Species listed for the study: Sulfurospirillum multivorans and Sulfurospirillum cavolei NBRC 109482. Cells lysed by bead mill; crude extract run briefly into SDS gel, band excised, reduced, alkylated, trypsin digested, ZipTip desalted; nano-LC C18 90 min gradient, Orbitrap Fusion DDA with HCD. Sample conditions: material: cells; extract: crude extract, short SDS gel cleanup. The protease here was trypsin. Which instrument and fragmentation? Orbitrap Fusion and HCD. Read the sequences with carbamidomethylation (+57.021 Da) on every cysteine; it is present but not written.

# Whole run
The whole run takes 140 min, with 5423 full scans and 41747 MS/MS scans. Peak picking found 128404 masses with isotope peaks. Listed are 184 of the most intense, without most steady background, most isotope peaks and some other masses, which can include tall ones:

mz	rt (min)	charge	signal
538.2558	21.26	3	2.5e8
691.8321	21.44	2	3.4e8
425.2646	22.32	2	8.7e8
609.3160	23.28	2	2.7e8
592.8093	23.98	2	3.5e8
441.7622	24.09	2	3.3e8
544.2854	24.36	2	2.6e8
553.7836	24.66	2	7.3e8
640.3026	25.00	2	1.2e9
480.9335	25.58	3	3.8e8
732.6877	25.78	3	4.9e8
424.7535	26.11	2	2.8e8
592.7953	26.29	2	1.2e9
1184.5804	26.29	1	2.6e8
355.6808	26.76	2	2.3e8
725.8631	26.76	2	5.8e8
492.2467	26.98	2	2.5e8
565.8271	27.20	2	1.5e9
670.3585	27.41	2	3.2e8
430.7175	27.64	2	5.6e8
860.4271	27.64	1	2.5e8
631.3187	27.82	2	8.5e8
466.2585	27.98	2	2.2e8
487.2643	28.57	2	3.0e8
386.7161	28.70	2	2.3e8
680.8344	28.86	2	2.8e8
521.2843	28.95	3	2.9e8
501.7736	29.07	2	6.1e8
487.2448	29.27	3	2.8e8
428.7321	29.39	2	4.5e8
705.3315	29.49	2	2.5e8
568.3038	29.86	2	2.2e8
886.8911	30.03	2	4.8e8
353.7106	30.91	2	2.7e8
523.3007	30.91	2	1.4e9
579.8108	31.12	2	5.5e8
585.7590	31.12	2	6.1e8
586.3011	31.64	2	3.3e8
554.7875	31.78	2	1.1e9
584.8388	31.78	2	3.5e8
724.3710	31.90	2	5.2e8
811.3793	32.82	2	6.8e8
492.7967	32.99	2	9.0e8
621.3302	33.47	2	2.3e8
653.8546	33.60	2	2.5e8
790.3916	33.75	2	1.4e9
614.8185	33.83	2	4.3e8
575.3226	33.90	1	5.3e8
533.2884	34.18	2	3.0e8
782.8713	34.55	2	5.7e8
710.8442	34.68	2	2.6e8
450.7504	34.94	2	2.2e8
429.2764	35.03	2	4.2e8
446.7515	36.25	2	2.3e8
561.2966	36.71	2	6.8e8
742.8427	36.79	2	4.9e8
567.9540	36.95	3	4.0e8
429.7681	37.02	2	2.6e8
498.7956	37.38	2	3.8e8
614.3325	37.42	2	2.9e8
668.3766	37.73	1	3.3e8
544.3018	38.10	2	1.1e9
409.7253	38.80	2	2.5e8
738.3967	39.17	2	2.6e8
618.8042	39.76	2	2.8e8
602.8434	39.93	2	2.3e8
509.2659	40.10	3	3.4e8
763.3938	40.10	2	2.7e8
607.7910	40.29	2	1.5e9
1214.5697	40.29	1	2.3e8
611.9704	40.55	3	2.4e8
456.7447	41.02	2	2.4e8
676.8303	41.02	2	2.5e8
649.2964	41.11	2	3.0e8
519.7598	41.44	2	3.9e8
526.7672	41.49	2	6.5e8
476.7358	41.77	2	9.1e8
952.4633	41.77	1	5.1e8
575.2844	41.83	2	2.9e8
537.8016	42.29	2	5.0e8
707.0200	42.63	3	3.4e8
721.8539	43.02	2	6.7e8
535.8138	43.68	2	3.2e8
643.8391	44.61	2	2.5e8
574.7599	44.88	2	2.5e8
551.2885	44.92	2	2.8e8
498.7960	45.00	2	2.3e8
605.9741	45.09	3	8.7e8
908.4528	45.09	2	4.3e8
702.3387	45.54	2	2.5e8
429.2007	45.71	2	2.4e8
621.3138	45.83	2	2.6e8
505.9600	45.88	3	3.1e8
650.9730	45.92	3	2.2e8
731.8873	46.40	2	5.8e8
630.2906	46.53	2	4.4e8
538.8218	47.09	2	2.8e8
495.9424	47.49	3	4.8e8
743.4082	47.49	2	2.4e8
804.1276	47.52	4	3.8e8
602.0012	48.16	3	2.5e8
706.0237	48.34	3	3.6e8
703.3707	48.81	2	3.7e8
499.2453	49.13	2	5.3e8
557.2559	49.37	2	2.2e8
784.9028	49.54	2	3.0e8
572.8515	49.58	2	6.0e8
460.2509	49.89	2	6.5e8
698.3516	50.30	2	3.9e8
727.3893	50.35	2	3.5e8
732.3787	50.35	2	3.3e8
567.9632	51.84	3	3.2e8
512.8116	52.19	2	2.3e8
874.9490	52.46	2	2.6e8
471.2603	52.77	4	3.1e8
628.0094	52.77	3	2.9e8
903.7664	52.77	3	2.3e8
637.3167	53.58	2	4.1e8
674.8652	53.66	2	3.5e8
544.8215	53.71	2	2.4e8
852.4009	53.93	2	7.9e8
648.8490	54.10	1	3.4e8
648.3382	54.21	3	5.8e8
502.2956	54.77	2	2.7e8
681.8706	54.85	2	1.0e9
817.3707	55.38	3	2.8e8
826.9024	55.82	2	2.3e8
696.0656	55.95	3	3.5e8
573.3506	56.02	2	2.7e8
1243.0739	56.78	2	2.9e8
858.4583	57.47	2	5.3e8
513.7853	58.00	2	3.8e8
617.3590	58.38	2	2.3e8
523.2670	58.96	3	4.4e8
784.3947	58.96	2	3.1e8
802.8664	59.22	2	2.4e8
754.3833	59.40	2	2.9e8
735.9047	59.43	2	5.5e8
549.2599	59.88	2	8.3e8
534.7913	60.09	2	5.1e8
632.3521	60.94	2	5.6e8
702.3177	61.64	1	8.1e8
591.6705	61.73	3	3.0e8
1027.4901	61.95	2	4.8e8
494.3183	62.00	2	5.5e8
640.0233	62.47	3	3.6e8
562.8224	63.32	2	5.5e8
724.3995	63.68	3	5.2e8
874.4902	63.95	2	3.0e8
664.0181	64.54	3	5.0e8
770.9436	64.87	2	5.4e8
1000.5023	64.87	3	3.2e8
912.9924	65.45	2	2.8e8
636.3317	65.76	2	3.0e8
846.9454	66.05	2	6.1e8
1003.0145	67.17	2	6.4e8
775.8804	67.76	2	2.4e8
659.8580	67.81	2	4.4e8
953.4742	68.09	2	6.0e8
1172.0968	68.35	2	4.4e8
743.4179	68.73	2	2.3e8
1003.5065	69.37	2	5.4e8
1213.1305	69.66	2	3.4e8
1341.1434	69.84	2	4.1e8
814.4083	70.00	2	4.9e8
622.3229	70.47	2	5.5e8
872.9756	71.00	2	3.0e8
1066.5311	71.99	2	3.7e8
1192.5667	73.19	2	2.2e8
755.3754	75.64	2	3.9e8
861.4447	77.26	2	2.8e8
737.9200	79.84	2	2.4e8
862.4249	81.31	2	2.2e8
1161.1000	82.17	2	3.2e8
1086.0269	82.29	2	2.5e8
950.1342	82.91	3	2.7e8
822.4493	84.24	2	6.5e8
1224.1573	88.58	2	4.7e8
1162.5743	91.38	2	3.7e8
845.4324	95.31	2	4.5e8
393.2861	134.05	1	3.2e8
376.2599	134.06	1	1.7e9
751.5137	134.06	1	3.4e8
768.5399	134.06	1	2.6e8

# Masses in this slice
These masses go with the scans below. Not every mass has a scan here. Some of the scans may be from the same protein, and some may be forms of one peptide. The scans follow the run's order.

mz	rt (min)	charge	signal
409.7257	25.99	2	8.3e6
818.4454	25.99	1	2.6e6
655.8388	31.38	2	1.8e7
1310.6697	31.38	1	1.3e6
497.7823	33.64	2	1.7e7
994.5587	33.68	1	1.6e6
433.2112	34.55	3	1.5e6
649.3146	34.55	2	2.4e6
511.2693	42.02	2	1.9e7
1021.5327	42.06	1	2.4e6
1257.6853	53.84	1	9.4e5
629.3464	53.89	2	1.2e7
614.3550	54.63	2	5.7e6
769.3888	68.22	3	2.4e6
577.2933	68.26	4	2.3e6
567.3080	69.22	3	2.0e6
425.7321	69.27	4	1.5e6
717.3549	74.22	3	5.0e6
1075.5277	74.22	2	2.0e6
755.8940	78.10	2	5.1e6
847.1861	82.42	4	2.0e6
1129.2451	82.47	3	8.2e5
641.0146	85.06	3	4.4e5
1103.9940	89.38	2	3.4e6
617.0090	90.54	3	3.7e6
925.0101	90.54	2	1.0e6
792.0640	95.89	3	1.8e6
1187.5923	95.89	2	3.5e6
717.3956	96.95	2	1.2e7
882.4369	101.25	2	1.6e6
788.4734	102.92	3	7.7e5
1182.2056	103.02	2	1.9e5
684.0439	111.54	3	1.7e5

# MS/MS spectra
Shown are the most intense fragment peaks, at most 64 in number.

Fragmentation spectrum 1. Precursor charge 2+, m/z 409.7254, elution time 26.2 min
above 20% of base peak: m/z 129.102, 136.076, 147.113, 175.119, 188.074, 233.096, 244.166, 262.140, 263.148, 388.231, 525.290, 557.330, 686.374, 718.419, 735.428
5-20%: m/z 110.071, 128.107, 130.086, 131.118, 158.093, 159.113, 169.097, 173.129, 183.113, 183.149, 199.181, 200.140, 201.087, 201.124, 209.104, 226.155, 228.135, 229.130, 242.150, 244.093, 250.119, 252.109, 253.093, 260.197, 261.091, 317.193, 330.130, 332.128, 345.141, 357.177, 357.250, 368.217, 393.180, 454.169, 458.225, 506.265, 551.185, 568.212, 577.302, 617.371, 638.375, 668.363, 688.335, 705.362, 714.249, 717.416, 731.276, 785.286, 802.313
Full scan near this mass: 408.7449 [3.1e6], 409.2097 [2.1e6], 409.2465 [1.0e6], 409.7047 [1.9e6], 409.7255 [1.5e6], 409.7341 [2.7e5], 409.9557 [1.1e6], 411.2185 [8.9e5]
Putative IDs: {"LQALMDK": "90%"}
Protein: Glycine--tRNA ligase beta subunit (glyS, A0AA86AMJ0)
Peak assignments: 129.102 y_1-H2O | 130.086 y_1-NH3 | 147.113 y_1 | 242.150 b_2 | 262.140 y_2 | 393.180 y_3 | 506.265 y_4 | 577.302 y_5 | 688.335 y_6-NH3 | 705.362 y_6

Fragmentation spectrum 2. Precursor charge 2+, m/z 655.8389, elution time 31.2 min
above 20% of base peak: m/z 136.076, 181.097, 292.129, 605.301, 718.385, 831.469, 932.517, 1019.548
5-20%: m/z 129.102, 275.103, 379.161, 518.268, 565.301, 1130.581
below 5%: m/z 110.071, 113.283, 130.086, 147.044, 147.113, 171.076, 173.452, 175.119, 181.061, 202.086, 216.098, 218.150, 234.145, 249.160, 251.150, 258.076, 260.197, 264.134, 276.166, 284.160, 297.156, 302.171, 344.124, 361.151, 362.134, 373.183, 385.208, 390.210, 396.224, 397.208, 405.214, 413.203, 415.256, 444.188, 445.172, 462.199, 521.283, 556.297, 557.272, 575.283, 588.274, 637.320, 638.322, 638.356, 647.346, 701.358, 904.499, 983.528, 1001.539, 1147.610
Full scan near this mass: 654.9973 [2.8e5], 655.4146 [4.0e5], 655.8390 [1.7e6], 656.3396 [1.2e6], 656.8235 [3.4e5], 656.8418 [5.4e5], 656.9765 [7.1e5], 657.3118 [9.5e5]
Putative IDs: {"YQSTLLSQNTR": "99%"}
Protein: Glycine--tRNA ligase beta subunit (glyS, A0AA86AMJ0)
Peak assignments: 136.076 imm(Y) | 175.119 y_1 | 216.098 int. QS | 264.134 a_2 | 275.103 b_2-NH3 | 276.166 y_2 | 284.160 int. STL-H2O | 292.129 b_2 | 302.171 int. STL | 361.151 b_3-H2O | 362.134 b_3-NH3 | 373.183 y_3-NH3 | 379.161 b_3 | 390.210 y_3 | 415.256 int. STLL | 462.199 b_4-H2O | 518.268 y_4 | 565.301 y_10-H2O^2+ | 575.283 b_5-H2O | 588.274 y_5-NH3 | 605.301 y_5 | 701.358 y_6-NH3 | 718.385 y_6 | 831.469 y_7 | 932.517 y_8 | 1001.539 y_9-H2O | 1019.548 y_9 | 1130.581 y_10-NH3 | 1147.610 y_10

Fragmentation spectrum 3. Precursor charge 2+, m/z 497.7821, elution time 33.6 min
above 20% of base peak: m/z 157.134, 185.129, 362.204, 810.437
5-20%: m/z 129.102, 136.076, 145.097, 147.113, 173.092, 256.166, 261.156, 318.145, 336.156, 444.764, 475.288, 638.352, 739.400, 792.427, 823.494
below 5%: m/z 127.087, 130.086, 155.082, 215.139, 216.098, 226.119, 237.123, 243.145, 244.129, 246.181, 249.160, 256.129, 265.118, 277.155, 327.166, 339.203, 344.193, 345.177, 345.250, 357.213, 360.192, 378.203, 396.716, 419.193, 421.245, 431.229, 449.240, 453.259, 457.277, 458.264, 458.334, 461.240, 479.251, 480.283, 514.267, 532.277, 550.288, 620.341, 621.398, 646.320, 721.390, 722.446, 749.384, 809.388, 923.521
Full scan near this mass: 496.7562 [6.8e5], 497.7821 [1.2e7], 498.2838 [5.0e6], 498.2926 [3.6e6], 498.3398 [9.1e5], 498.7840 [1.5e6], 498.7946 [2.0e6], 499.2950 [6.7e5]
Putative IDs: {"AIATYLTNK": "99%"}
Protein: Glycine--tRNA ligase beta subunit (glyS, A0AA86AMJ0)
Peak assignments: 129.102 y_1-H2O | 130.086 y_1-NH3 | 136.076 imm(Y) | 147.113 y_1 | 157.134 a_2 | 185.129 b_2 | 215.139 int. LT | 216.098 int. TN | 237.123 int. TY-CO | 243.145 y_2-H2O | 244.129 y_2-NH3 | 249.160 int. YL-CO | 256.166 b_3 | 261.156 y_2 | 265.118 int. TY | 277.155 int. YL | 318.145 int. ATY-H2O | 336.156 int. ATY | 339.203 b_4-H2O | 344.193 y_3-H2O | 345.177 y_3-NH3 | 357.213 b_4 | 360.192 int. TYL-H2O | 362.204 y_3 | 378.203 int. TYL | 396.716 y_7-H2O^2+ | 449.240 int. IATY | 453.259 y_8-H2O^2+ | 457.277 y_4-H2O | 458.264 y_4-NH3 | 475.288 y_4 | 479.251 int. TYLT | 620.341 y_5-H2O | 638.352 y_5 | 721.390 y_6-H2O | 739.400 y_6 | 792.427 y_7-H2O | 810.437 y_7 | 923.521 y_8
Likely interfering peptide: ATTTYLVVK [z=2] - 173.092 b_2 | 246.181 y_2 | 345.250 y_3 | 458.334 y_4 | 621.398 y_5 | 722.446 y_6 | 823.494 y_7

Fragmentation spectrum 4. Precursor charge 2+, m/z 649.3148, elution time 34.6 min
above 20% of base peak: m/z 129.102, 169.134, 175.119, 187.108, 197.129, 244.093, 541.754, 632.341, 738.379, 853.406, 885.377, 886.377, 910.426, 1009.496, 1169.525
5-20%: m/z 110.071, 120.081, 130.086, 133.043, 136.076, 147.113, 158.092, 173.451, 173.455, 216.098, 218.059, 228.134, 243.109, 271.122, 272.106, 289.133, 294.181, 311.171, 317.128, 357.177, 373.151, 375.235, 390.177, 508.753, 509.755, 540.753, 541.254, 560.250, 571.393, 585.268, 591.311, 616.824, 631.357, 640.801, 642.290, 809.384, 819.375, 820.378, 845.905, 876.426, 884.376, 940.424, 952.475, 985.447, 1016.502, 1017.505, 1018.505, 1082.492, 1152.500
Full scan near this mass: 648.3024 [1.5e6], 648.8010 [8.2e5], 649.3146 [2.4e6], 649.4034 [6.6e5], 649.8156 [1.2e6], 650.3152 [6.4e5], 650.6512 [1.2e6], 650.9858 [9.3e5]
Putative IDs: {"KCGVDFSEISR": "99%"}
Protein: Glycine--tRNA ligase beta subunit (glyS, A0AA86AMJ0)
Peak assignments: 120.081 imm(F) | 133.043 imm(C(cam)) | 158.092 y_1-NH3 | 175.119 y_1 | 271.122 b_2-H2O | 272.106 b_2-NH3 | 289.133 b_2 | 317.128 int. CGV | 375.235 y_3 | 560.250 b_5 | 585.268 y_10^2+ | 591.311 y_5 | 640.801 p-NH3^2+ | 738.379 y_6 | 853.406 y_7 | 952.475 y_8 | 1009.496 y_9 | 1152.500 y_10-NH3 | 1169.525 y_10

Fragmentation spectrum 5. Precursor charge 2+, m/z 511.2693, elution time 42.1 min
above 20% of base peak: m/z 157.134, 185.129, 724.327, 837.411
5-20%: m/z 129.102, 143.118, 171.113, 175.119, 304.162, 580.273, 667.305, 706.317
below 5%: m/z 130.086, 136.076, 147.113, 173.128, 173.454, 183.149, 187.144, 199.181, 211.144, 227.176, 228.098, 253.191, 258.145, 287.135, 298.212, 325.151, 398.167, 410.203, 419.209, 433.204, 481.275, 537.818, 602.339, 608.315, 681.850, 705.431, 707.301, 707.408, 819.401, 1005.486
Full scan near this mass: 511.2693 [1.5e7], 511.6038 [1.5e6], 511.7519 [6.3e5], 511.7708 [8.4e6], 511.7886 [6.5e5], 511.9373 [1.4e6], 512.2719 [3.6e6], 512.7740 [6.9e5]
Putative IDs: {"ALIGSFEER": "99%"}
Protein: Glycine--tRNA ligase beta subunit (glyS, A0AA86AMJ0)
Peak assignments: 143.118 int. IG-CO | 157.134 a_2 | 171.113 int. IG | 175.119 y_1 | 185.129 b_2 | 199.181 int. LI-CO | 227.176 int. LI | 258.145 int. IGS | 287.135 y_2-NH3 | 298.212 b_3 | 304.162 y_2 | 325.151 y_5-H2O^2+ | 410.203 y_7-H2O^2+ | 419.209 y_7^2+ | 433.204 y_3 | 580.273 y_4 | 667.305 y_5 | 706.317 y_6-H2O | 707.301 y_6-NH3 | 724.327 y_6 | 819.401 y_7-H2O | 837.411 y_7

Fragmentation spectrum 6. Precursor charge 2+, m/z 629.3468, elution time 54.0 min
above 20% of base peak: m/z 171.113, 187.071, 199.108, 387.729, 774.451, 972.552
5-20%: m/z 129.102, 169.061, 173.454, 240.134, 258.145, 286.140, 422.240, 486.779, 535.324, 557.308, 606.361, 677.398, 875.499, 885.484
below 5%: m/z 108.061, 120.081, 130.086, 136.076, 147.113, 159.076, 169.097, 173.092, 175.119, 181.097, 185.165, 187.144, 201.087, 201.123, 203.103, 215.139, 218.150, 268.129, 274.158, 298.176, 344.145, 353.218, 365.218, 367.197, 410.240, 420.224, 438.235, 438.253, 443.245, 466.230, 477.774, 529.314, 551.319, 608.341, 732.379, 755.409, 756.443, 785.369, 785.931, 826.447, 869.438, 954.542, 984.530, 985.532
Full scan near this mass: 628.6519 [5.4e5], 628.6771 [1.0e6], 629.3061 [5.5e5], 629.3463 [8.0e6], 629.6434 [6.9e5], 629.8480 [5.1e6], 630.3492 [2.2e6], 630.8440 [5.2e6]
Putative IDs: {"EGVPTPAALGFAK": "99%"}
Protein: Glycine--tRNA ligase beta subunit (glyS, A0AA86AMJ0)
Peak assignments: 120.081 imm(F) | 129.102 y_1-H2O | 130.086 y_1-NH3 | 147.113 y_1 | 159.076 a_2 | 169.061 b_2-H2O | 169.097 int. PA | 171.113 int. LG | 181.097 int. PT-H2O | 187.071 b_2 | 199.108 int. PT | 201.123 y_2-NH3 | 218.150 y_2 | 240.134 int. PAA | 258.145 a_3 | 268.129 b_3-H2O | 286.140 b_3 | 298.176 int. VPT | 353.218 int. PAAL | 365.218 y_3 | 367.197 int. PTPA | 387.729 y_8^2+ | 410.240 int. PAALG | 422.240 y_4 | 438.235 int. PTPAA | 438.253 y_9^2+ | 466.230 b_5-H2O | 477.774 y_10-H2O^2+ | 486.779 y_10^2+ | 535.324 y_5 | 551.319 int. PTPAAL | 557.308 int. PAALGF | 606.361 y_6 | 677.398 y_7 | 774.451 y_8 | 875.499 y_9 | 954.542 y_10-H2O | 972.552 y_10

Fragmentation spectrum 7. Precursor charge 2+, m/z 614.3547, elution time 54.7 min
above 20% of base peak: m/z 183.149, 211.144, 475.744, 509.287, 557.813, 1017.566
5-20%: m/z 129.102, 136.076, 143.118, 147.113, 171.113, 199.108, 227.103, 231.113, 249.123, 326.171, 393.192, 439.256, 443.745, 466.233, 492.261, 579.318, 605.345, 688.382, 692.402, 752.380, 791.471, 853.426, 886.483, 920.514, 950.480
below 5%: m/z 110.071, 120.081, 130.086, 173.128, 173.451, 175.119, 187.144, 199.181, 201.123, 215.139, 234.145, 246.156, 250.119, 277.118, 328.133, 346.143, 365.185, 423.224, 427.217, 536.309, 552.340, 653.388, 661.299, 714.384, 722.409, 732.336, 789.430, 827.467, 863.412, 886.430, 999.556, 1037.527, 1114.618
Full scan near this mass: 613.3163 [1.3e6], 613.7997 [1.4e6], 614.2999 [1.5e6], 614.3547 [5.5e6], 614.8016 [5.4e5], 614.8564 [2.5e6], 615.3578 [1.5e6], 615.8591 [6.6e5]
Putative IDs: {"LPPEVIITSMK": "99%"}
Protein: Glycine--tRNA ligase beta subunit (glyS, A0AA86AMJ0)
Peak assignments: 129.102 y_1-H2O | 130.086 y_1-NH3 | 147.113 y_1 | 183.149 a_2 | 187.144 int. IT-CO | 199.108 int. PE-CO | 211.144 b_2 | 215.139 int. IT | 227.103 int. PE | 326.171 int. PEV | 365.185 y_3 | 423.224 int. PPEV | 439.256 int. PEVI | 466.233 y_4 | 509.287 y_9^2+ | 536.309 b_5 | 552.340 int. PEVII | 557.813 y_10^2+ | 579.318 y_5 | 605.345 p-H2O^2+ | 653.388 int. PEVIIT | 692.402 y_6 | 791.471 y_7 | 920.514 y_8 | 999.556 y_9-H2O | 1017.566 y_9 | 1114.618 y_10

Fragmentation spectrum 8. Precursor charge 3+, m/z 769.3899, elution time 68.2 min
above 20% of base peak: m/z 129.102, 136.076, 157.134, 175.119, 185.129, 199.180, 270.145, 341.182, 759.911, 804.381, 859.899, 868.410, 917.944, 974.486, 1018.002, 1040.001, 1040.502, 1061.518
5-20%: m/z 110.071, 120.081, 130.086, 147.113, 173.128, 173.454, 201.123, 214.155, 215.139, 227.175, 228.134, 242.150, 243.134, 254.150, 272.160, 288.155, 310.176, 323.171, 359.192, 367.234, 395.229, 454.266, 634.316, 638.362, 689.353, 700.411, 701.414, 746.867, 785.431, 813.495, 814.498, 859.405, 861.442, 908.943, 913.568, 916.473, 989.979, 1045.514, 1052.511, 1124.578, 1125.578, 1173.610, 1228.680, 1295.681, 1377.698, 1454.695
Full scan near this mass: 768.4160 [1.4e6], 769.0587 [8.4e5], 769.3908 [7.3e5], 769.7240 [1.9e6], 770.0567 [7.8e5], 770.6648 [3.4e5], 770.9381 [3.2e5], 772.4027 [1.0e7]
Putative IDs: {"ALSSIVQDDGFKEMFSTFKR": "99%"}
Protein: Glycine--tRNA ligase beta subunit (glyS, A0AA86AMJ0)
Peak assignments: 120.081 imm(F) | 157.134 a_2 | 173.128 int. LS-CO | 175.119 y_1 | 185.129 b_2 | 201.123 int. LS | 228.134 int. VQ | 254.150 b_3-H2O | 270.145 int. LSS-H2O | 272.160 b_3 | 288.155 int. LSS | 341.182 b_4-H2O | 359.192 b_4 | 454.266 b_5-H2O | 638.362 y_5 | 689.353 y_11^2+ | 746.867 y_12^2+ | 785.431 y_6 | 804.381 y_13^2+ | 859.405 y_14-H2O^2+ | 859.899 y_14-NH3^2+ | 868.410 y_14^2+ | 908.943 y_15-H2O^2+ | 916.473 y_7 | 917.944 y_15^2+ | 974.486 y_16^2+ | 1018.002 y_17^2+ | 1045.514 y_8 | 1052.511 y_18-H2O^2+ | 1061.518 y_18^2+ | 1173.610 y_9 | 1377.698 y_11

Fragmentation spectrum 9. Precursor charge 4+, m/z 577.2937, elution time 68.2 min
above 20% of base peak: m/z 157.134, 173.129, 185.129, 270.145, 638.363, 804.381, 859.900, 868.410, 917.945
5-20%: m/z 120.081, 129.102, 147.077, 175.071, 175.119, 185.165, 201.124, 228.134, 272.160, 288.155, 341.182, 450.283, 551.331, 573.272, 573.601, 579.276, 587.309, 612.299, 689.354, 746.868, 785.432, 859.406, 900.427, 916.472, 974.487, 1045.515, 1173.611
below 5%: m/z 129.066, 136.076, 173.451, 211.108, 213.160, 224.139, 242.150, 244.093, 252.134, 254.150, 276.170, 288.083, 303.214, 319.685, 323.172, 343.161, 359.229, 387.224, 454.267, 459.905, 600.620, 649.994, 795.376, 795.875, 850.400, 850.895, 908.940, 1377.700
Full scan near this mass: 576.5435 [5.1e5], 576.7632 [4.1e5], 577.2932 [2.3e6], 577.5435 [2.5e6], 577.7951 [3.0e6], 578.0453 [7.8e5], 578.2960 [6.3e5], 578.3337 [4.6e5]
Same neutral mass as scan 8, at another charge and at about the same time. The peaks in common include scan 8's y_9, y_11, y_11^2+, y_12^2+, y_13^2+, y_14^2+, y_15^2+ and y_16^2+.
Putative IDs: {"ALSSIVQDDGFKEMFSTFKR": "99%"}
Protein: Glycine--tRNA ligase beta subunit (glyS, A0AA86AMJ0)
Peak assignments: 120.081 imm(F) | 147.077 int. SS-CO | 157.134 a_2 | 173.129 int. LS-CO | 175.071 int. SS | 175.119 y_1 | 185.129 b_2 | 185.165 int. IV-CO | 201.124 int. LS | 213.160 int. IV | 228.134 int. VQ | 244.093 int. QD | 254.150 b_3-H2O | 270.145 int. LSS-H2O | 272.160 b_3 | 276.170 y_4^2+ | 288.083 int. DDG | 288.155 int. LSS | 303.214 y_2 | 319.685 y_5^2+ | 341.182 b_4-H2O | 343.161 int. VQD | 387.224 int. SSIV | 450.283 y_3 | 454.267 b_5-H2O | 459.905 y_11^3+ | 551.331 y_4 | 579.276 y_14^3+ | 587.309 y_9^2+ | 612.299 y_15^3+ | 638.363 y_5 | 649.994 y_16^3+ | 689.354 y_11^2+ | 746.868 y_12^2+ | 785.432 y_6 | 795.376 y_13-H2O^2+ | 795.875 y_13-NH3^2+ | 804.381 y_13^2+ | 859.406 y_14-H2O^2+ | 859.900 y_14-NH3^2+ | 868.410 y_14^2+ | 908.940 y_15-H2O^2+ | 916.472 y_7 | 917.945 y_15^2+ | 974.487 y_16^2+ | 1045.515 y_8 | 1173.611 y_9 | 1377.700 y_11

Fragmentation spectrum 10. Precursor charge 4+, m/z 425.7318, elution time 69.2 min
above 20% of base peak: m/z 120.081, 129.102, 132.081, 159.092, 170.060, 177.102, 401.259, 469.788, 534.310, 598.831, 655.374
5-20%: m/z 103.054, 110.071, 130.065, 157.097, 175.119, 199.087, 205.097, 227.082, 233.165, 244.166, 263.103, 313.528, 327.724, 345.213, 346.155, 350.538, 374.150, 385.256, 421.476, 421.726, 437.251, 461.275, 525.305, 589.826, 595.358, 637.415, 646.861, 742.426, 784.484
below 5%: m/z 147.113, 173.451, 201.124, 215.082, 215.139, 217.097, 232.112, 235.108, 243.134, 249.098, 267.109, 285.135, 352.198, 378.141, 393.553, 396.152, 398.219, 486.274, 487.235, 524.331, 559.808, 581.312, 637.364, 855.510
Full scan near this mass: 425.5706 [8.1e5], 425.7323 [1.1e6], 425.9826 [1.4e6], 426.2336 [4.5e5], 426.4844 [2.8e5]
Putative IDs: {"WGFLEEHFIRPIR": "99%"}
Protein: Glycine--tRNA ligase beta subunit (glyS, A0AA86AMJ0)
Peak assignments: 110.071 imm(H) | 120.081 imm(F) | 159.092 imm(W) | 175.119 y_1 | 177.102 int. GF-CO | 205.097 int. GF | 215.139 int. LE-CO | 243.134 int. LE | 249.098 int. EH-H2O | 267.109 int. EH | 285.135 int. HF | 313.528 y_7^3+ | 327.724 y_5^2+ | 378.141 int. EEH-H2O | 385.256 y_3 | 396.152 int. EEH | 398.219 int. HFI | 401.259 y_6^2+ | 421.476 p-NH3^4+ | 421.726 p-NH3^4+ isotope | 437.251 y_10^3+ | 461.275 y_7-NH3^2+ | 469.788 y_7^2+ | 486.274 y_11^3+ | 524.331 y_4-NH3 | 525.305 y_8-H2O^2+ | 534.310 y_8^2+ | 589.826 y_9-H2O^2+ | 598.831 y_9^2+ | 637.415 y_5-NH3 | 646.861 y_10-NH3^2+ | 655.374 y_10^2+ | 784.484 y_6-NH3

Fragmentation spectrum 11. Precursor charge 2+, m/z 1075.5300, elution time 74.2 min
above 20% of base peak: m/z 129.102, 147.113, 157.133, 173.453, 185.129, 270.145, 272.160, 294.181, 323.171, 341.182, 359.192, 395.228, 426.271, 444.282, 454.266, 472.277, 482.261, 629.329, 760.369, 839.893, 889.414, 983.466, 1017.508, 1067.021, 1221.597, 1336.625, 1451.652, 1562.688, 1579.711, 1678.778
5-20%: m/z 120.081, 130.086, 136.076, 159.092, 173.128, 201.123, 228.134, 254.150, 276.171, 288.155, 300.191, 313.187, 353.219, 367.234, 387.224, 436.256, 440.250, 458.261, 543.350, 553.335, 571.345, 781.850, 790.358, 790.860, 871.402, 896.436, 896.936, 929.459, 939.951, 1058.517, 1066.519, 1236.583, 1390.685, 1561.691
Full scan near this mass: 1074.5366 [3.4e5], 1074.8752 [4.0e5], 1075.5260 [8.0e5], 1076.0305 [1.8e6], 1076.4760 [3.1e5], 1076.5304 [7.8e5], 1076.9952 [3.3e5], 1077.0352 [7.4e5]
Compared with scan 9, the neutral mass is about 156.10 Da lighter. Recurring here: scan 9's b_2 and b_3. Moved by the same mass: that scan's y_2 to 147.113 (y_1 here), y_3 to 294.181 (y_2 here), y_4 to 395.228 (y_3 here), y_5 to 482.261 (y_4 here), y_6 to 629.329 (y_5 here).
Putative IDs: {"ALSSIVQDDGFKEMFSTFK": "99%"}
Protein: Glycine--tRNA ligase beta subunit (glyS, A0AA86AMJ0)
Peak assignments: 120.081 imm(F) | 129.102 y_1-H2O | 130.086 y_1-NH3 | 147.113 y_1 | 157.133 a_2 | 173.128 int. LS-CO | 185.129 b_2 | 201.123 int. LS | 228.134 int. VQ | 254.150 b_3-H2O | 270.145 int. LSS-H2O | 272.160 b_3 | 276.171 y_2-H2O | 288.155 int. LSS | 294.181 y_2 | 300.191 int. SIV | 341.182 b_4-H2O | 359.192 b_4 | 387.224 int. SSIV | 395.228 y_3 | 444.282 a_5 | 454.266 b_5-H2O | 472.277 b_5 | 482.261 y_4 | 543.350 a_6 | 553.335 b_6-H2O | 571.345 b_6 | 629.329 y_5 | 760.369 y_6 | 781.850 y_13-NH3^2+ | 790.358 y_13^2+ | 790.860 y_13^2+ isotope | 839.893 y_14^2+ | 871.402 y_7-H2O | 889.414 y_7 | 896.436 y_15^2+ | 896.936 y_15^2+ isotope | 929.459 b_9 | 939.951 y_16^2+ | 983.466 y_17^2+ | 1017.508 y_8 | 1066.519 p-H2O^2+ | 1067.021 p-NH3^2+ | 1221.597 y_10 | 1336.625 y_11 | 1390.685 b_13 | 1451.652 y_12 | 1561.691 y_13-H2O | 1562.688 y_13-NH3 | 1579.711 y_13 | 1678.778 y_14

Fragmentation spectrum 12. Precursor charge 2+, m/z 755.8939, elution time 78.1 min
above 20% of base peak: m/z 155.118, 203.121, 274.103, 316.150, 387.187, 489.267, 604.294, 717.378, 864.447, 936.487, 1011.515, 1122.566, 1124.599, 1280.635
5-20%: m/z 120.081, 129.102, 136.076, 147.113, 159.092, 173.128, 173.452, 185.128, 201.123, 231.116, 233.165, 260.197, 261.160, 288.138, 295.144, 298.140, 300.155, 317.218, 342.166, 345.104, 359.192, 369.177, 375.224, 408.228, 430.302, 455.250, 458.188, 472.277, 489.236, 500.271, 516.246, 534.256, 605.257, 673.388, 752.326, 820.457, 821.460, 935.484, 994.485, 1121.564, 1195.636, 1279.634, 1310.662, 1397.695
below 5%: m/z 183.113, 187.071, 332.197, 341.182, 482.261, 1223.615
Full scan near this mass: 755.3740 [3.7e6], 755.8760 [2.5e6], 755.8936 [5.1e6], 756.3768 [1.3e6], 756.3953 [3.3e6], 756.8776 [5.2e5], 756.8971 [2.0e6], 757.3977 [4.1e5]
Putative IDs: {"LSDALFFLDNDLK": "99%"}
Protein: Glycine--tRNA ligase beta subunit (glyS, A0AA86AMJ0)
Peak assignments: 120.081 imm(F) | 129.102 y_1-H2O | 147.113 y_1 | 173.128 a_2 | 183.113 b_2-H2O | 185.128 int. AL | 187.071 int. DA | 201.123 b_2 | 233.165 int. LF-CO | 260.197 y_2 | 261.160 int. LF | 274.103 int. SDA | 295.144 int. FF | 298.140 b_3-H2O | 300.155 int. DAL | 316.150 b_3 | 332.197 int. ALF | 345.104 int. DND | 359.192 y_6^2+ | 369.177 b_4-H2O | 375.224 y_3 | 387.187 b_4 | 408.228 int. LFF | 458.188 int. LDND | 472.277 a_5 | 482.261 b_5-H2O | 489.267 y_4 | 500.271 b_5 | 604.294 y_5 | 717.378 y_6 | 864.447 y_7 | 994.485 y_8-NH3 | 1011.515 y_8 | 1124.599 y_9 | 1195.636 y_10 | 1310.662 y_11 | 1397.695 y_12
Likely interfering peptide: VMGTWDFGADLGLK [z=2] - 231.116 b_2 | 288.138 b_3 | 317.218 y_3 | 430.302 y_4 | 673.388 y_7 | 820.457 y_8 | 935.484 y_9 | 1121.564 y_10 | 1279.634 y_12

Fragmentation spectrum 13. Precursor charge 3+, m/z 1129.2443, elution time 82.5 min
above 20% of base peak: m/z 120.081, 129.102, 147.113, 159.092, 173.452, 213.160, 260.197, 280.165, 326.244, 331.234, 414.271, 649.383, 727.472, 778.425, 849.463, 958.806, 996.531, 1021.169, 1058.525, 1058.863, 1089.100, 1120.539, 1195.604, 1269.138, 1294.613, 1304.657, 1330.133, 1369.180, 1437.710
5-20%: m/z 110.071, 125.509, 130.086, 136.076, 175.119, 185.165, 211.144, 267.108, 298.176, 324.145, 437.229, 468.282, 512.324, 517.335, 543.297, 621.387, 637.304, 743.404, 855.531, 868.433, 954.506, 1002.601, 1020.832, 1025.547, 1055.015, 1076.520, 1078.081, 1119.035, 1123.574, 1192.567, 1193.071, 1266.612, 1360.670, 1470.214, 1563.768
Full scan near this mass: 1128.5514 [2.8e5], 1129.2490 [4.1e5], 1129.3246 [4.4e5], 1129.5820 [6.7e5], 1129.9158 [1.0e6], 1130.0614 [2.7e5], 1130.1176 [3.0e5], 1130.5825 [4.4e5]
Putative IDs: {"LVLWHEAFPTQQNEREEEFFGAPLSVALK": "99%"}
Protein: Glycine--tRNA ligase beta subunit (glyS, A0AA86AMJ0)
Peak assignments: 110.071 imm(H) | 120.081 imm(F) | 129.102 y_1-H2O | 130.086 y_1-NH3 | 147.113 y_1 | 159.092 imm(W) | 185.165 a_2 | 211.144 int. PL | 213.160 b_2 | 260.197 y_2 | 267.108 int. HE | 280.165 int. PLS-H2O | 298.176 int. PLS | 324.145 int. WH | 326.244 b_3 | 331.234 y_3 | 437.229 int. LWH | 468.282 int. PLSVA | 512.324 b_4 | 517.335 y_5 | 621.387 a_5 | 649.383 b_5 | 727.472 y_7 | 778.425 b_6 | 849.463 b_7 | 855.531 y_9 | 996.531 b_8 | 1002.601 y_10 | 1020.832 y_26^3+ | 1021.169 y_26^3+ isotope | 1058.525 y_27^3+ | 1058.863 y_27^3+ isotope | 1119.035 b_18^2+ | 1123.574 p-NH3^3+ | 1192.567 b_19^2+ | 1193.071 b_19^2+ isotope | 1195.604 y_21^2+ | 1269.138 y_22^2+ | 1294.613 b_21^2+ | 1304.657 y_23^2+ | 1330.133 b_22^2+ | 1360.670 y_24-NH3^2+ | 1369.180 y_24^2+ | 1437.710 y_25^2+ | 1470.214 b_25-NH3^2+ | 1563.768 b_27^2+

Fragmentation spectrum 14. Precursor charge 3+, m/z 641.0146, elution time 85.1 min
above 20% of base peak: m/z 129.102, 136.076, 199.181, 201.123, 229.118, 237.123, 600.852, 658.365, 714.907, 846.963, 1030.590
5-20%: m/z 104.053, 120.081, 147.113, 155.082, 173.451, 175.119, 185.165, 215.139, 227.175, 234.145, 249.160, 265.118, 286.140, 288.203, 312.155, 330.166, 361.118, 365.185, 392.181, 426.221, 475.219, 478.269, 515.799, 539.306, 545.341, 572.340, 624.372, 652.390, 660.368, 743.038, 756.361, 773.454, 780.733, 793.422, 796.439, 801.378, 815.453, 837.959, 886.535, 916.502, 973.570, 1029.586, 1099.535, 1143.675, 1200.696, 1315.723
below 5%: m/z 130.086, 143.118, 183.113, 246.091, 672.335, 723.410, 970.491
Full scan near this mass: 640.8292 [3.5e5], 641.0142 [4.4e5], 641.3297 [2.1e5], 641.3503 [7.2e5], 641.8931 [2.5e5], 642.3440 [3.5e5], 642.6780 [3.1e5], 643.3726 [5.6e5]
Putative IDs: {"DITYLDGLGSLLDKELR": "99%"}
Protein: Glycine--tRNA ligase beta subunit (glyS, A0AA86AMJ0)
Peak assignments: 136.076 imm(Y) | 175.119 y_1 | 199.181 int. LL-CO | 201.123 a_2 | 215.139 int. IT | 227.175 int. LL | 229.118 b_2 | 237.123 int. TY-CO | 265.118 int. TY | 286.140 int. LDG | 288.203 y_2 | 312.155 b_3-H2O | 330.166 b_3 | 392.181 int. YLD | 475.219 b_4-H2O | 515.799 y_9^2+ | 545.341 y_4 | 572.340 y_10^2+ | 600.852 y_11^2+ | 658.365 y_12^2+ | 660.368 y_5 | 714.907 y_13^2+ | 773.454 y_6 | 796.439 y_14^2+ | 837.959 y_15-H2O^2+ | 846.963 y_15^2+ | 886.535 y_7 | 973.570 y_8 | 1030.590 y_9 | 1143.675 y_10 | 1200.696 y_11 | 1315.723 y_12

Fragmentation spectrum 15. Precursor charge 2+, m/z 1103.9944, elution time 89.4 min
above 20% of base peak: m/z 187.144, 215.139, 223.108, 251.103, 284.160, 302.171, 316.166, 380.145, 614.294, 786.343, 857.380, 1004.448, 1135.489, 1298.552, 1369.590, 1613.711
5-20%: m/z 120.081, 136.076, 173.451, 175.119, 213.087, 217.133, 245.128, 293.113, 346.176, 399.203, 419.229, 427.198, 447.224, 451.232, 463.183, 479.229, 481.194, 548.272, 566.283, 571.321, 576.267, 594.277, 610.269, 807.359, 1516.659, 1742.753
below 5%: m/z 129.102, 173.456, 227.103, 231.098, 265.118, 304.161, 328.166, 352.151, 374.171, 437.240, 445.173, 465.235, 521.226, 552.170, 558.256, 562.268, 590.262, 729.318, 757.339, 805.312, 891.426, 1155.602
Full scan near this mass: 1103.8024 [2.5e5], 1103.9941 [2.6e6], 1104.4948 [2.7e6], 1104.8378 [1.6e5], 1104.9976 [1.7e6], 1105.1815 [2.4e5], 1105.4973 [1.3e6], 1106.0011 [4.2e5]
Putative IDs: {"TISYEPFAYMFAGDYFER": "99%"}
Protein: Glycine--tRNA ligase beta subunit (glyS, A0AA86AMJ0)
Peak assignments: 120.081 imm(F) | 136.076 imm(Y) | 175.119 y_1 | 187.144 a_2 | 215.139 b_2 | 217.133 int. PF-CO | 223.108 int. SY-CO | 227.103 int. EP | 245.128 int. PF | 251.103 int. SY | 265.118 int. YE-CO | 284.160 b_3-H2O | 293.113 int. YE | 302.171 b_3 | 304.161 y_2 | 316.166 int. PFA | 374.171 int. EPF | 380.145 int. SYE | 437.240 a_4 | 447.224 b_4-H2O | 451.232 y_3 | 465.235 b_4 | 479.229 int. PFAY | 566.283 a_5 | 576.267 b_5-H2O | 594.277 b_5 | 610.269 int. PFAYM | 614.294 y_4 | 729.318 y_5 | 757.339 int. PFAYMF | 786.343 y_6 | 807.359 y_13^2+ | 857.380 y_7 | 891.426 b_8-H2O | 1004.448 y_8 | 1135.489 y_9 | 1298.552 y_10 | 1369.590 y_11 | 1516.659 y_12 | 1613.711 y_13 | 1742.753 y_14

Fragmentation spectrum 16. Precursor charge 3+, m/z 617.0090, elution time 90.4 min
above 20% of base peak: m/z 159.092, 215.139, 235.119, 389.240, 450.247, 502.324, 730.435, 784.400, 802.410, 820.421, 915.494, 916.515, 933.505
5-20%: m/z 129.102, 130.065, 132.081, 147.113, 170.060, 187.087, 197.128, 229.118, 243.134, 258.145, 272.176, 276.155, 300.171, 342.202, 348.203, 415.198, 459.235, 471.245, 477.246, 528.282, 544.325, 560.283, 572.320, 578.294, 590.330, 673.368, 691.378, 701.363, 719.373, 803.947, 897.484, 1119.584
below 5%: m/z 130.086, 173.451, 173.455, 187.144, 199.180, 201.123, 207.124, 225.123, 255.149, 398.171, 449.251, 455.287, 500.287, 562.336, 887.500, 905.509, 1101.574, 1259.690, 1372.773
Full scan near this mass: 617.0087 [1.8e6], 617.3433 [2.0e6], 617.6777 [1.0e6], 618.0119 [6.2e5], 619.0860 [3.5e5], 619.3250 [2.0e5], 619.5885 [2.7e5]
Putative IDs: {"ELPHIETLWLDILEK": "99%"}
Protein: Glycine--tRNA ligase beta subunit (glyS, A0AA86AMJ0)
Peak assignments: 129.102 y_1-H2O | 130.086 y_1-NH3 | 147.113 y_1 | 159.092 imm(W) | 201.123 int. LD-CO | 207.124 int. PH-CO | 215.139 a_2 | 225.123 b_2-H2O | 229.118 int. LD | 235.119 int. PH | 243.134 b_2 | 258.145 y_2-H2O | 276.155 y_2 | 300.171 y_5-H2O^2+ | 342.202 int. LDI | 348.203 int. LPH | 389.240 y_3 | 415.198 int. WLD | 449.251 a_4 | 450.247 y_7-NH3^2+ | 455.287 int. LDIL | 459.235 b_4-H2O | 471.245 int. DILE | 477.246 b_4 | 502.324 y_4 | 528.282 int. LWLD | 562.336 a_5 | 572.320 b_5-H2O | 578.294 int. PHIET | 590.330 b_5 | 691.378 a_6 | 701.363 b_6-H2O | 719.373 b_6 | 730.435 y_6 | 802.410 b_7-H2O | 803.947 y_13^2+ | 820.421 b_7 | 905.509 a_8 | 915.494 b_8-H2O | 916.515 y_7 | 933.505 b_8 | 1101.574 b_9-H2O | 1119.584 b_9 | 1259.690 y_10 | 1372.773 y_11

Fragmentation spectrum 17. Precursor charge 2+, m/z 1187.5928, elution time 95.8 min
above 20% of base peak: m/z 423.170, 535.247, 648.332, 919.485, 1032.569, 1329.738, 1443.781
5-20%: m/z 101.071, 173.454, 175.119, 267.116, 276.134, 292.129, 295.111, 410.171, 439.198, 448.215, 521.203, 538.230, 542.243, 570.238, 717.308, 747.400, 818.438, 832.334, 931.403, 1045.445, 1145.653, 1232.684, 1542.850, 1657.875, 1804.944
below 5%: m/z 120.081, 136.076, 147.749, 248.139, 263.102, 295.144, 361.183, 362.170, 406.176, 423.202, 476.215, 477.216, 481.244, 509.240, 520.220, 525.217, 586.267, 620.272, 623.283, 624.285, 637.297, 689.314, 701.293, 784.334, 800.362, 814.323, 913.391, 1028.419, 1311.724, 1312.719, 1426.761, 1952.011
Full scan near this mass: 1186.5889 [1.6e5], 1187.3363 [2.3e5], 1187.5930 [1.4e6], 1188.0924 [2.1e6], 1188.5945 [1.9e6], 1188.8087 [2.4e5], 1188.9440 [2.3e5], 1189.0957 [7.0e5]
Putative IDs: {"MYQFFDVNPSIITAVISSGER": "99%"}
Protein: Glycine--tRNA ligase beta subunit (glyS, A0AA86AMJ0)
Peak assignments: 101.071 imm(Q) | 120.081 imm(F) | 136.076 imm(Y) | 175.119 y_1 | 248.139 int. QF-CO | 263.102 int. FD | 267.116 a_2 | 276.134 int. QF | 292.129 int. YQ | 295.111 b_2 | 295.144 int. FF | 361.183 y_3 | 362.170 int. FDV | 410.171 int. FFD | 423.170 b_3 | 423.202 int. QFF | 439.198 int. YQF | 448.215 y_4 | 476.215 int. FDVN | 509.240 int. FFDV | 535.247 y_5 | 538.230 int. QFFD | 542.243 a_4 | 570.238 b_4 | 586.267 int. YQFF | 648.332 y_6 | 689.314 a_5 | 717.308 b_5 | 747.400 y_7 | 814.323 b_6-H2O | 818.438 y_8 | 832.334 b_6 | 913.391 b_7-H2O | 919.485 y_9 | 931.403 b_7 | 1028.419 b_8-NH3 | 1032.569 y_10 | 1045.445 b_8 | 1145.653 y_11 | 1232.684 y_12 | 1311.724 y_13-H2O | 1312.719 y_13-NH3 | 1329.738 y_13 | 1426.761 y_14-NH3 | 1443.781 y_14 | 1542.850 y_15 | 1657.875 y_16 | 1804.944 y_17 | 1952.011 y_18

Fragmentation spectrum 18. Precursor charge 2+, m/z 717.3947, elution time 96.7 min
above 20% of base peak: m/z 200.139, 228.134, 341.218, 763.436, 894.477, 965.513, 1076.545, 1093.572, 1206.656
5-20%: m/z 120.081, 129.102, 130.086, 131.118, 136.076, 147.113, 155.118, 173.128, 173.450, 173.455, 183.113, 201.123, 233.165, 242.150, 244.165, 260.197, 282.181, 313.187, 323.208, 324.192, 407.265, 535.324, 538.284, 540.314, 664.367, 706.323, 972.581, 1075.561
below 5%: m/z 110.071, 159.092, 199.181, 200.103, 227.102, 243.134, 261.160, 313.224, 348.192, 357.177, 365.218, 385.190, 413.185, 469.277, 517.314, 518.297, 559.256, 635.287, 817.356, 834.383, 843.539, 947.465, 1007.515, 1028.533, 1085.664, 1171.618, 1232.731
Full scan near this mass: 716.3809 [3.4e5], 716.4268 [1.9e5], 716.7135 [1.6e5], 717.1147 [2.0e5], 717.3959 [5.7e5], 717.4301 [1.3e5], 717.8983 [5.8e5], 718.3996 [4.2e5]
Putative IDs: {"NLLQAMVEQFIK": "99%"}
Protein: Glycine--tRNA ligase beta subunit (glyS, A0AA86AMJ0)
Peak assignments: 120.081 imm(F) | 129.102 y_1-H2O | 130.086 y_1-NH3 | 147.113 y_1 | 200.103 int. QA | 200.139 a_2 | 228.134 b_2 | 233.165 int. FI-CO | 242.150 int. LQ | 260.197 y_2 | 261.160 int. FI | 313.187 int. LQA | 313.224 a_3 | 323.208 b_3-H2O | 324.192 b_3-NH3 | 341.218 b_3 | 357.177 int. VEQ | 407.265 y_3 | 469.277 b_4 | 517.314 y_4-H2O | 518.297 y_4-NH3 | 535.324 y_4 | 538.284 y_9-H2O^2+ | 540.314 b_5 | 664.367 y_5 | 763.436 y_6 | 894.477 y_7 | 965.513 y_8 | 1075.561 y_9-H2O | 1076.545 y_9-NH3 | 1093.572 y_9 | 1206.656 y_10

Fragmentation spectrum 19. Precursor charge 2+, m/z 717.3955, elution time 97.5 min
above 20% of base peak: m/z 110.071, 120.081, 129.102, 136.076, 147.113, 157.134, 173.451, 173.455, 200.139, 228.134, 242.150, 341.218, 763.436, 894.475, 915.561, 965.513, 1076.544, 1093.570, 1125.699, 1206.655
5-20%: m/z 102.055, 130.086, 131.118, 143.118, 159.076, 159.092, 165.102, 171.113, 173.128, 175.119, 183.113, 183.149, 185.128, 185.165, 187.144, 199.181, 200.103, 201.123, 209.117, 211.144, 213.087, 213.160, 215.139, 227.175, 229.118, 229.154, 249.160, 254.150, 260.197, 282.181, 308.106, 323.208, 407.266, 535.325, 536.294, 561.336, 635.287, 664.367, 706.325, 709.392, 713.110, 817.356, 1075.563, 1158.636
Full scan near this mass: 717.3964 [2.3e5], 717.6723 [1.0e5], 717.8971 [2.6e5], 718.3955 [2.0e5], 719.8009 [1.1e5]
The same precursor as scan 18. The peaks in common include scan 18's y_3, y_4, y_5, y_6, y_7, y_8, y_9 and y_10.
Putative IDs: {"NLLQAMVEQFIK": "99%"}
Protein: Glycine--tRNA ligase beta subunit (glyS, A0AA86AMJ0)
Peak assignments: 102.055 imm(E) | 120.081 imm(F) | 129.102 y_1-H2O | 130.086 y_1-NH3 | 147.113 y_1 | 199.181 int. LL-CO | 200.103 int. QA | 200.139 a_2 | 201.123 int. VE-CO | 227.175 int. LL | 228.134 b_2 | 229.118 int. VE | 242.150 int. LQ | 260.197 y_2 | 323.208 b_3-H2O | 341.218 b_3 | 407.266 y_3 | 535.325 y_4 | 664.367 y_5 | 763.436 y_6 | 894.475 y_7 | 965.513 y_8 | 1075.563 y_9-H2O | 1076.544 y_9-NH3 | 1093.570 y_9 | 1206.655 y_10

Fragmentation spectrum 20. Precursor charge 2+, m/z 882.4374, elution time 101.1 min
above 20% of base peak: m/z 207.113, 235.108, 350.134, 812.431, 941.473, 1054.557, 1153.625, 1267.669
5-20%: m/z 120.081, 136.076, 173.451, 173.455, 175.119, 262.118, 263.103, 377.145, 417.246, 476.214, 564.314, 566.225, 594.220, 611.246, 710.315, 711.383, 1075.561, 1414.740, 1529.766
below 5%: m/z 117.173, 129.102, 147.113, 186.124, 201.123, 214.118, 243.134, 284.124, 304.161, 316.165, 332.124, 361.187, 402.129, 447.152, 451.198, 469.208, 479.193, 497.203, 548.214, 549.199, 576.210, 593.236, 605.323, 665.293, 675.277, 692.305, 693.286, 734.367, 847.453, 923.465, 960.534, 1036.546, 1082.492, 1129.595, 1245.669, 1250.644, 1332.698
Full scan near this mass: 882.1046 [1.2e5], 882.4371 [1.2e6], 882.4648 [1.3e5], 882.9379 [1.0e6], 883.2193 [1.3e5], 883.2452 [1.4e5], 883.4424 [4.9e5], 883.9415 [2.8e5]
Putative IDs: {"SFDFNVLETFFLER": "99%"}
Protein: Glycine--tRNA ligase beta subunit (glyS, A0AA86AMJ0)
Peak assignments: 120.081 imm(F) | 175.119 y_1 | 186.124 int. NV-CO | 207.113 a_2 | 214.118 int. NV | 235.108 b_2 | 243.134 int. LE | 262.118 int. FN | 263.103 int. FD | 304.161 y_2 | 332.124 b_3-H2O | 350.134 b_3 | 361.187 int. FNV | 377.145 int. DFN | 417.246 y_3 | 469.208 a_4 | 476.214 int. DFNV | 479.193 b_4-H2O | 497.203 b_4 | 564.314 y_4 | 593.236 b_5-H2O | 594.220 b_5-NH3 | 611.246 b_5 | 692.305 b_6-H2O | 693.286 b_6-NH3 | 710.315 b_6 | 711.383 y_5 | 812.431 y_6 | 923.465 y_7-H2O | 941.473 y_7 | 1036.546 y_8-H2O | 1054.557 y_8 | 1153.625 y_9 | 1250.644 y_10-NH3 | 1267.669 y_10 | 1414.740 y_11 | 1529.766 y_12

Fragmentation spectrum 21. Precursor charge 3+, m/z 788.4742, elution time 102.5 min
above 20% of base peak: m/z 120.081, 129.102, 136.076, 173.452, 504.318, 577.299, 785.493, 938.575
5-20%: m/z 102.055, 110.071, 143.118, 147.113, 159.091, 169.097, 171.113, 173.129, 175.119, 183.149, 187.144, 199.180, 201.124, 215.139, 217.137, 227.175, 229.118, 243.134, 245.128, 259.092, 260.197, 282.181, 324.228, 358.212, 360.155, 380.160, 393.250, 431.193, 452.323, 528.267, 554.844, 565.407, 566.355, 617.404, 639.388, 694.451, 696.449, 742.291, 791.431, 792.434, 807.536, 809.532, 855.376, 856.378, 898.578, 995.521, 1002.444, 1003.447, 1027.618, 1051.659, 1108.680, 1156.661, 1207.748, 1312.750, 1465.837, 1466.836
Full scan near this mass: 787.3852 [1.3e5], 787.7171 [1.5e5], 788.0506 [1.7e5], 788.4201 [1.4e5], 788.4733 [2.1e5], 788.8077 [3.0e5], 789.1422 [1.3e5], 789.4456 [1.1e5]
Putative IDs: {"MIKPLLIEIGVEELPAIPFLK": "99%"}
Protein: Glycine--tRNA ligase beta subunit (glyS, A0AA86AMJ0)
Peak assignments: 102.055 imm(E) | 120.081 imm(F) | 129.102 y_1-H2O | 143.118 int. IG-CO | 147.113 y_1 | 169.097 int. PA | 171.113 int. IG | 199.180 int. LL-CO | 201.124 int. VE-CO | 215.139 int. IE-CO | 217.137 a_2 | 227.175 int. LL | 229.118 int. VE | 243.134 int. IE | 245.128 int. PF | 259.092 int. EE | 260.197 y_2 | 282.181 int. LPA | 324.228 int. PLL | 358.212 int. IPF | 393.250 y_7^2+ | 452.323 int. IKPL | 504.318 y_4 | 554.844 b_10^2+ | 566.355 int. PLLIE | 617.404 y_5 | 639.388 int. PAIPFL | 696.449 b_6 | 785.493 y_7 | 809.532 b_7 | 898.578 y_8 | 938.575 b_8 | 1027.618 y_9 | 1051.659 b_9 | 1108.680 b_10 | 1156.661 y_10 | 1207.748 b_11 | 1312.750 y_12 | 1465.837 b_13 | 1466.836 b_13 isotope
Likely interfering peptide: FHGGDNNLFYSLGFTIPFDAK [z=3] - 577.299 y_5 | 742.291 b_7 | 791.431 y_7 | 855.376 b_8 | 995.521 y_9 | 1002.444 b_9

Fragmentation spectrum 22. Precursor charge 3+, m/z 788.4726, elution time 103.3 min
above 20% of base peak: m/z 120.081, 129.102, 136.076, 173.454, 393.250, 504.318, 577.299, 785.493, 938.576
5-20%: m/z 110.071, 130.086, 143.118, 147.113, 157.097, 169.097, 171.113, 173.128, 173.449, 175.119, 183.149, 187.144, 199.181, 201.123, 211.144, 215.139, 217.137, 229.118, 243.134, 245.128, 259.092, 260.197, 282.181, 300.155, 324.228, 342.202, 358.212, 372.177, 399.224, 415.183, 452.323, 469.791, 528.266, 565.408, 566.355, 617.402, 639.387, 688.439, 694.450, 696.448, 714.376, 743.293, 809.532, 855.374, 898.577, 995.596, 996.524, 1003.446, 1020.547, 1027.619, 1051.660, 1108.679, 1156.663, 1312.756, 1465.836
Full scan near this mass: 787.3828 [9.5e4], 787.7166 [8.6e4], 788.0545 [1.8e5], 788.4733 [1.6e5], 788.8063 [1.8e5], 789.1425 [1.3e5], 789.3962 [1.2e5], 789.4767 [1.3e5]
Same precursor as scan 21. The peaks in common include that scan's y_4, y_5, y_7, y_7^2+, y_8, y_9, y_10 and y_12.
Putative IDs: {"MIKPLLIEIGVEELPAIPFLK": "99%"}
Protein: Glycine--tRNA ligase beta subunit (glyS, A0AA86AMJ0)
Peak assignments: 120.081 imm(F) | 129.102 y_1-H2O | 130.086 y_1-NH3 | 143.118 int. IG-CO | 147.113 y_1 | 157.097 int. GV | 169.097 int. PA | 171.113 int. IG | 183.149 int. PL-CO | 201.123 int. VE-CO | 211.144 int. PL | 215.139 int. IE-CO | 217.137 a_2 | 229.118 int. VE | 243.134 int. IE | 245.128 int. PF | 259.092 int. EE | 260.197 y_2 | 282.181 int. LPA | 300.155 int. EIG | 324.228 int. PLL | 358.212 int. IPF | 372.177 int. EEL | 393.250 y_7^2+ | 399.224 int. EIGV | 415.183 int. GVEE | 452.323 int. IKPL | 469.791 b_8^2+ | 504.318 y_4 | 566.355 int. PLLIE | 617.402 y_5 | 639.387 int. PAIPFL | 688.439 y_6 | 696.448 b_6 | 785.493 y_7 | 809.532 b_7 | 898.577 y_8 | 938.576 b_8 | 1027.619 y_9 | 1051.660 b_9 | 1108.679 b_10 | 1156.663 y_10 | 1312.756 y_12 | 1465.836 b_13

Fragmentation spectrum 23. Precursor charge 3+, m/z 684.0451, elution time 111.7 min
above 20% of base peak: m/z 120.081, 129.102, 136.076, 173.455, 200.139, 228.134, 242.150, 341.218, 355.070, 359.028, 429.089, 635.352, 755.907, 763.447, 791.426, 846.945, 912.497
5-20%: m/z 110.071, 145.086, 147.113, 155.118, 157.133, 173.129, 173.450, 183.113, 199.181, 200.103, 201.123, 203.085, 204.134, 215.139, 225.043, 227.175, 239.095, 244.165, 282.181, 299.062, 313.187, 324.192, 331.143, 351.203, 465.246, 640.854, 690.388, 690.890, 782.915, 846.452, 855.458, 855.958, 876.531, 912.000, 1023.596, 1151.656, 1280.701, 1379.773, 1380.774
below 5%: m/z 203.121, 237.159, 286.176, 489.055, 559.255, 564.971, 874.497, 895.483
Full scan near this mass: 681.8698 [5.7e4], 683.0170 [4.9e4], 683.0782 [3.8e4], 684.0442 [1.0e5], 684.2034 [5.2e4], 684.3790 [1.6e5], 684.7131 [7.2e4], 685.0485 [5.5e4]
Against scan 19, the neutral mass is about 616.34 Da heavier. The peaks in common include that scan's b_2, b_3 and y_1. Shifted by that mass: scan 19's y_2 to 876.531 (y_8 here), y_3 to 1023.596 (y_9 here), y_4 to 1151.656 (y_10 here), y_5 to 1280.701 (y_11 here), y_6 to 1379.773 (y_12 here).
Putative IDs: {"NLLQAMVEQFIKGLNFGK": "99%"}
Protein: Glycine--tRNA ligase beta subunit (glyS, A0AA86AMJ0)
Peak assignments: 120.081 imm(F) | 129.102 y_1-H2O | 147.113 y_1 | 199.181 int. LL-CO | 200.103 int. QA | 200.139 a_2 | 203.085 int. AM | 204.134 y_2 | 227.175 int. LL | 228.134 b_2 | 242.150 int. LQ | 313.187 int. LQA | 324.192 b_3-NH3 | 331.143 int. QAM | 341.218 b_3 | 351.203 y_3 | 465.246 y_4 | 635.352 y_6 | 640.854 y_11^2+ | 690.388 y_12^2+ | 755.907 y_13^2+ | 763.447 y_7 | 782.915 y_14-NH3^2+ | 791.426 y_14^2+ | 846.452 y_15-H2O^2+ | 846.945 y_15-NH3^2+ | 855.458 y_15^2+ | 855.958 y_15^2+ isotope | 876.531 y_8 | 912.000 y_16^2+ | 912.497 y_16^2+ isotope | 1023.596 y_9 | 1151.656 y_10 | 1280.701 y_11 | 1379.773 y_12 | 1380.774 y_12 isotope

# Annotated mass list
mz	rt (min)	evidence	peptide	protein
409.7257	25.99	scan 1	LQALMDK	glyS
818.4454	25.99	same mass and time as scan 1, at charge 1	LQALMDK	glyS
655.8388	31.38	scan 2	YQSTLLSQNTR	glyS
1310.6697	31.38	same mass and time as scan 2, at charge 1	YQSTLLSQNTR	glyS
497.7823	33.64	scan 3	AIATYLTNK	glyS
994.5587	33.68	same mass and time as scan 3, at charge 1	AIATYLTNK	glyS
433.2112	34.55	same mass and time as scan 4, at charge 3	KCGVDFSEISR	glyS
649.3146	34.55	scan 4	KCGVDFSEISR	glyS
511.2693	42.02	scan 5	ALIGSFEER	glyS
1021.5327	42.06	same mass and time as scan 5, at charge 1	ALIGSFEER	glyS
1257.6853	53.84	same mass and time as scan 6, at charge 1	EGVPTPAALGFAK	glyS
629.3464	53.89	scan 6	EGVPTPAALGFAK	glyS
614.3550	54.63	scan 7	LPPEVIITSMK	glyS
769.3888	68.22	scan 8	ALSSIVQDDGFKEMFSTFKR	glyS
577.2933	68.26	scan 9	ALSSIVQDDGFKEMFSTFKR	glyS
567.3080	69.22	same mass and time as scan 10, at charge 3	WGFLEEHFIRPIR	glyS
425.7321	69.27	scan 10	WGFLEEHFIRPIR	glyS
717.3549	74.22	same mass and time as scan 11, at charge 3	ALSSIVQDDGFKEMFSTFK	glyS
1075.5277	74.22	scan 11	ALSSIVQDDGFKEMFSTFK	glyS
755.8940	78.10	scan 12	LSDALFFLDNDLK	glyS
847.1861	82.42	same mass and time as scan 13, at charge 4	LVLWHEAFPTQQNEREEEFFGAPLSVALK	glyS
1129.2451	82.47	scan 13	LVLWHEAFPTQQNEREEEFFGAPLSVALK	glyS
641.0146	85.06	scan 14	DITYLDGLGSLLDKELR	glyS
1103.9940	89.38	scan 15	TISYEPFAYMFAGDYFER	glyS
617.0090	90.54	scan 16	ELPHIETLWLDILEK	glyS
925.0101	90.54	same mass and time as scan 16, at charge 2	ELPHIETLWLDILEK	glyS
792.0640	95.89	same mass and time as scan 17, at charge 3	MYQFFDVNPSIITAVISSGER	glyS
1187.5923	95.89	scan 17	MYQFFDVNPSIITAVISSGER	glyS
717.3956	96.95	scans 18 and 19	NLLQAMVEQFIK	glyS
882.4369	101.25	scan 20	SFDFNVLETFFLER	glyS
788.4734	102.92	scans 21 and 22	MIKPLLIEIGVEELPAIPFLK	glyS
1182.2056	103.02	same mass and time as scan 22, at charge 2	MIKPLLIEIGVEELPAIPFLK	glyS
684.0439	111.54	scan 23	NLLQAMVEQFIKGLNFGK	glyS

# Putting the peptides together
- Scans 1, 2, 3, 4, 5, 6, 7, 8, 9, 10, 11, 12, 13, 14, 15, 16, 17, 18, 19, 20, 21, 22 and 23: 20 peptides of Glycine--tRNA ligase beta subunit (glyS, A0AA86AMJ0). These scans cover residues 1-36, 52-104, 126-143, 147-159, 188-205, 256-264, 268-278, 322-334, 344-360, 363-382, 388-394, 519-553 and 564-583 of its 683 residues.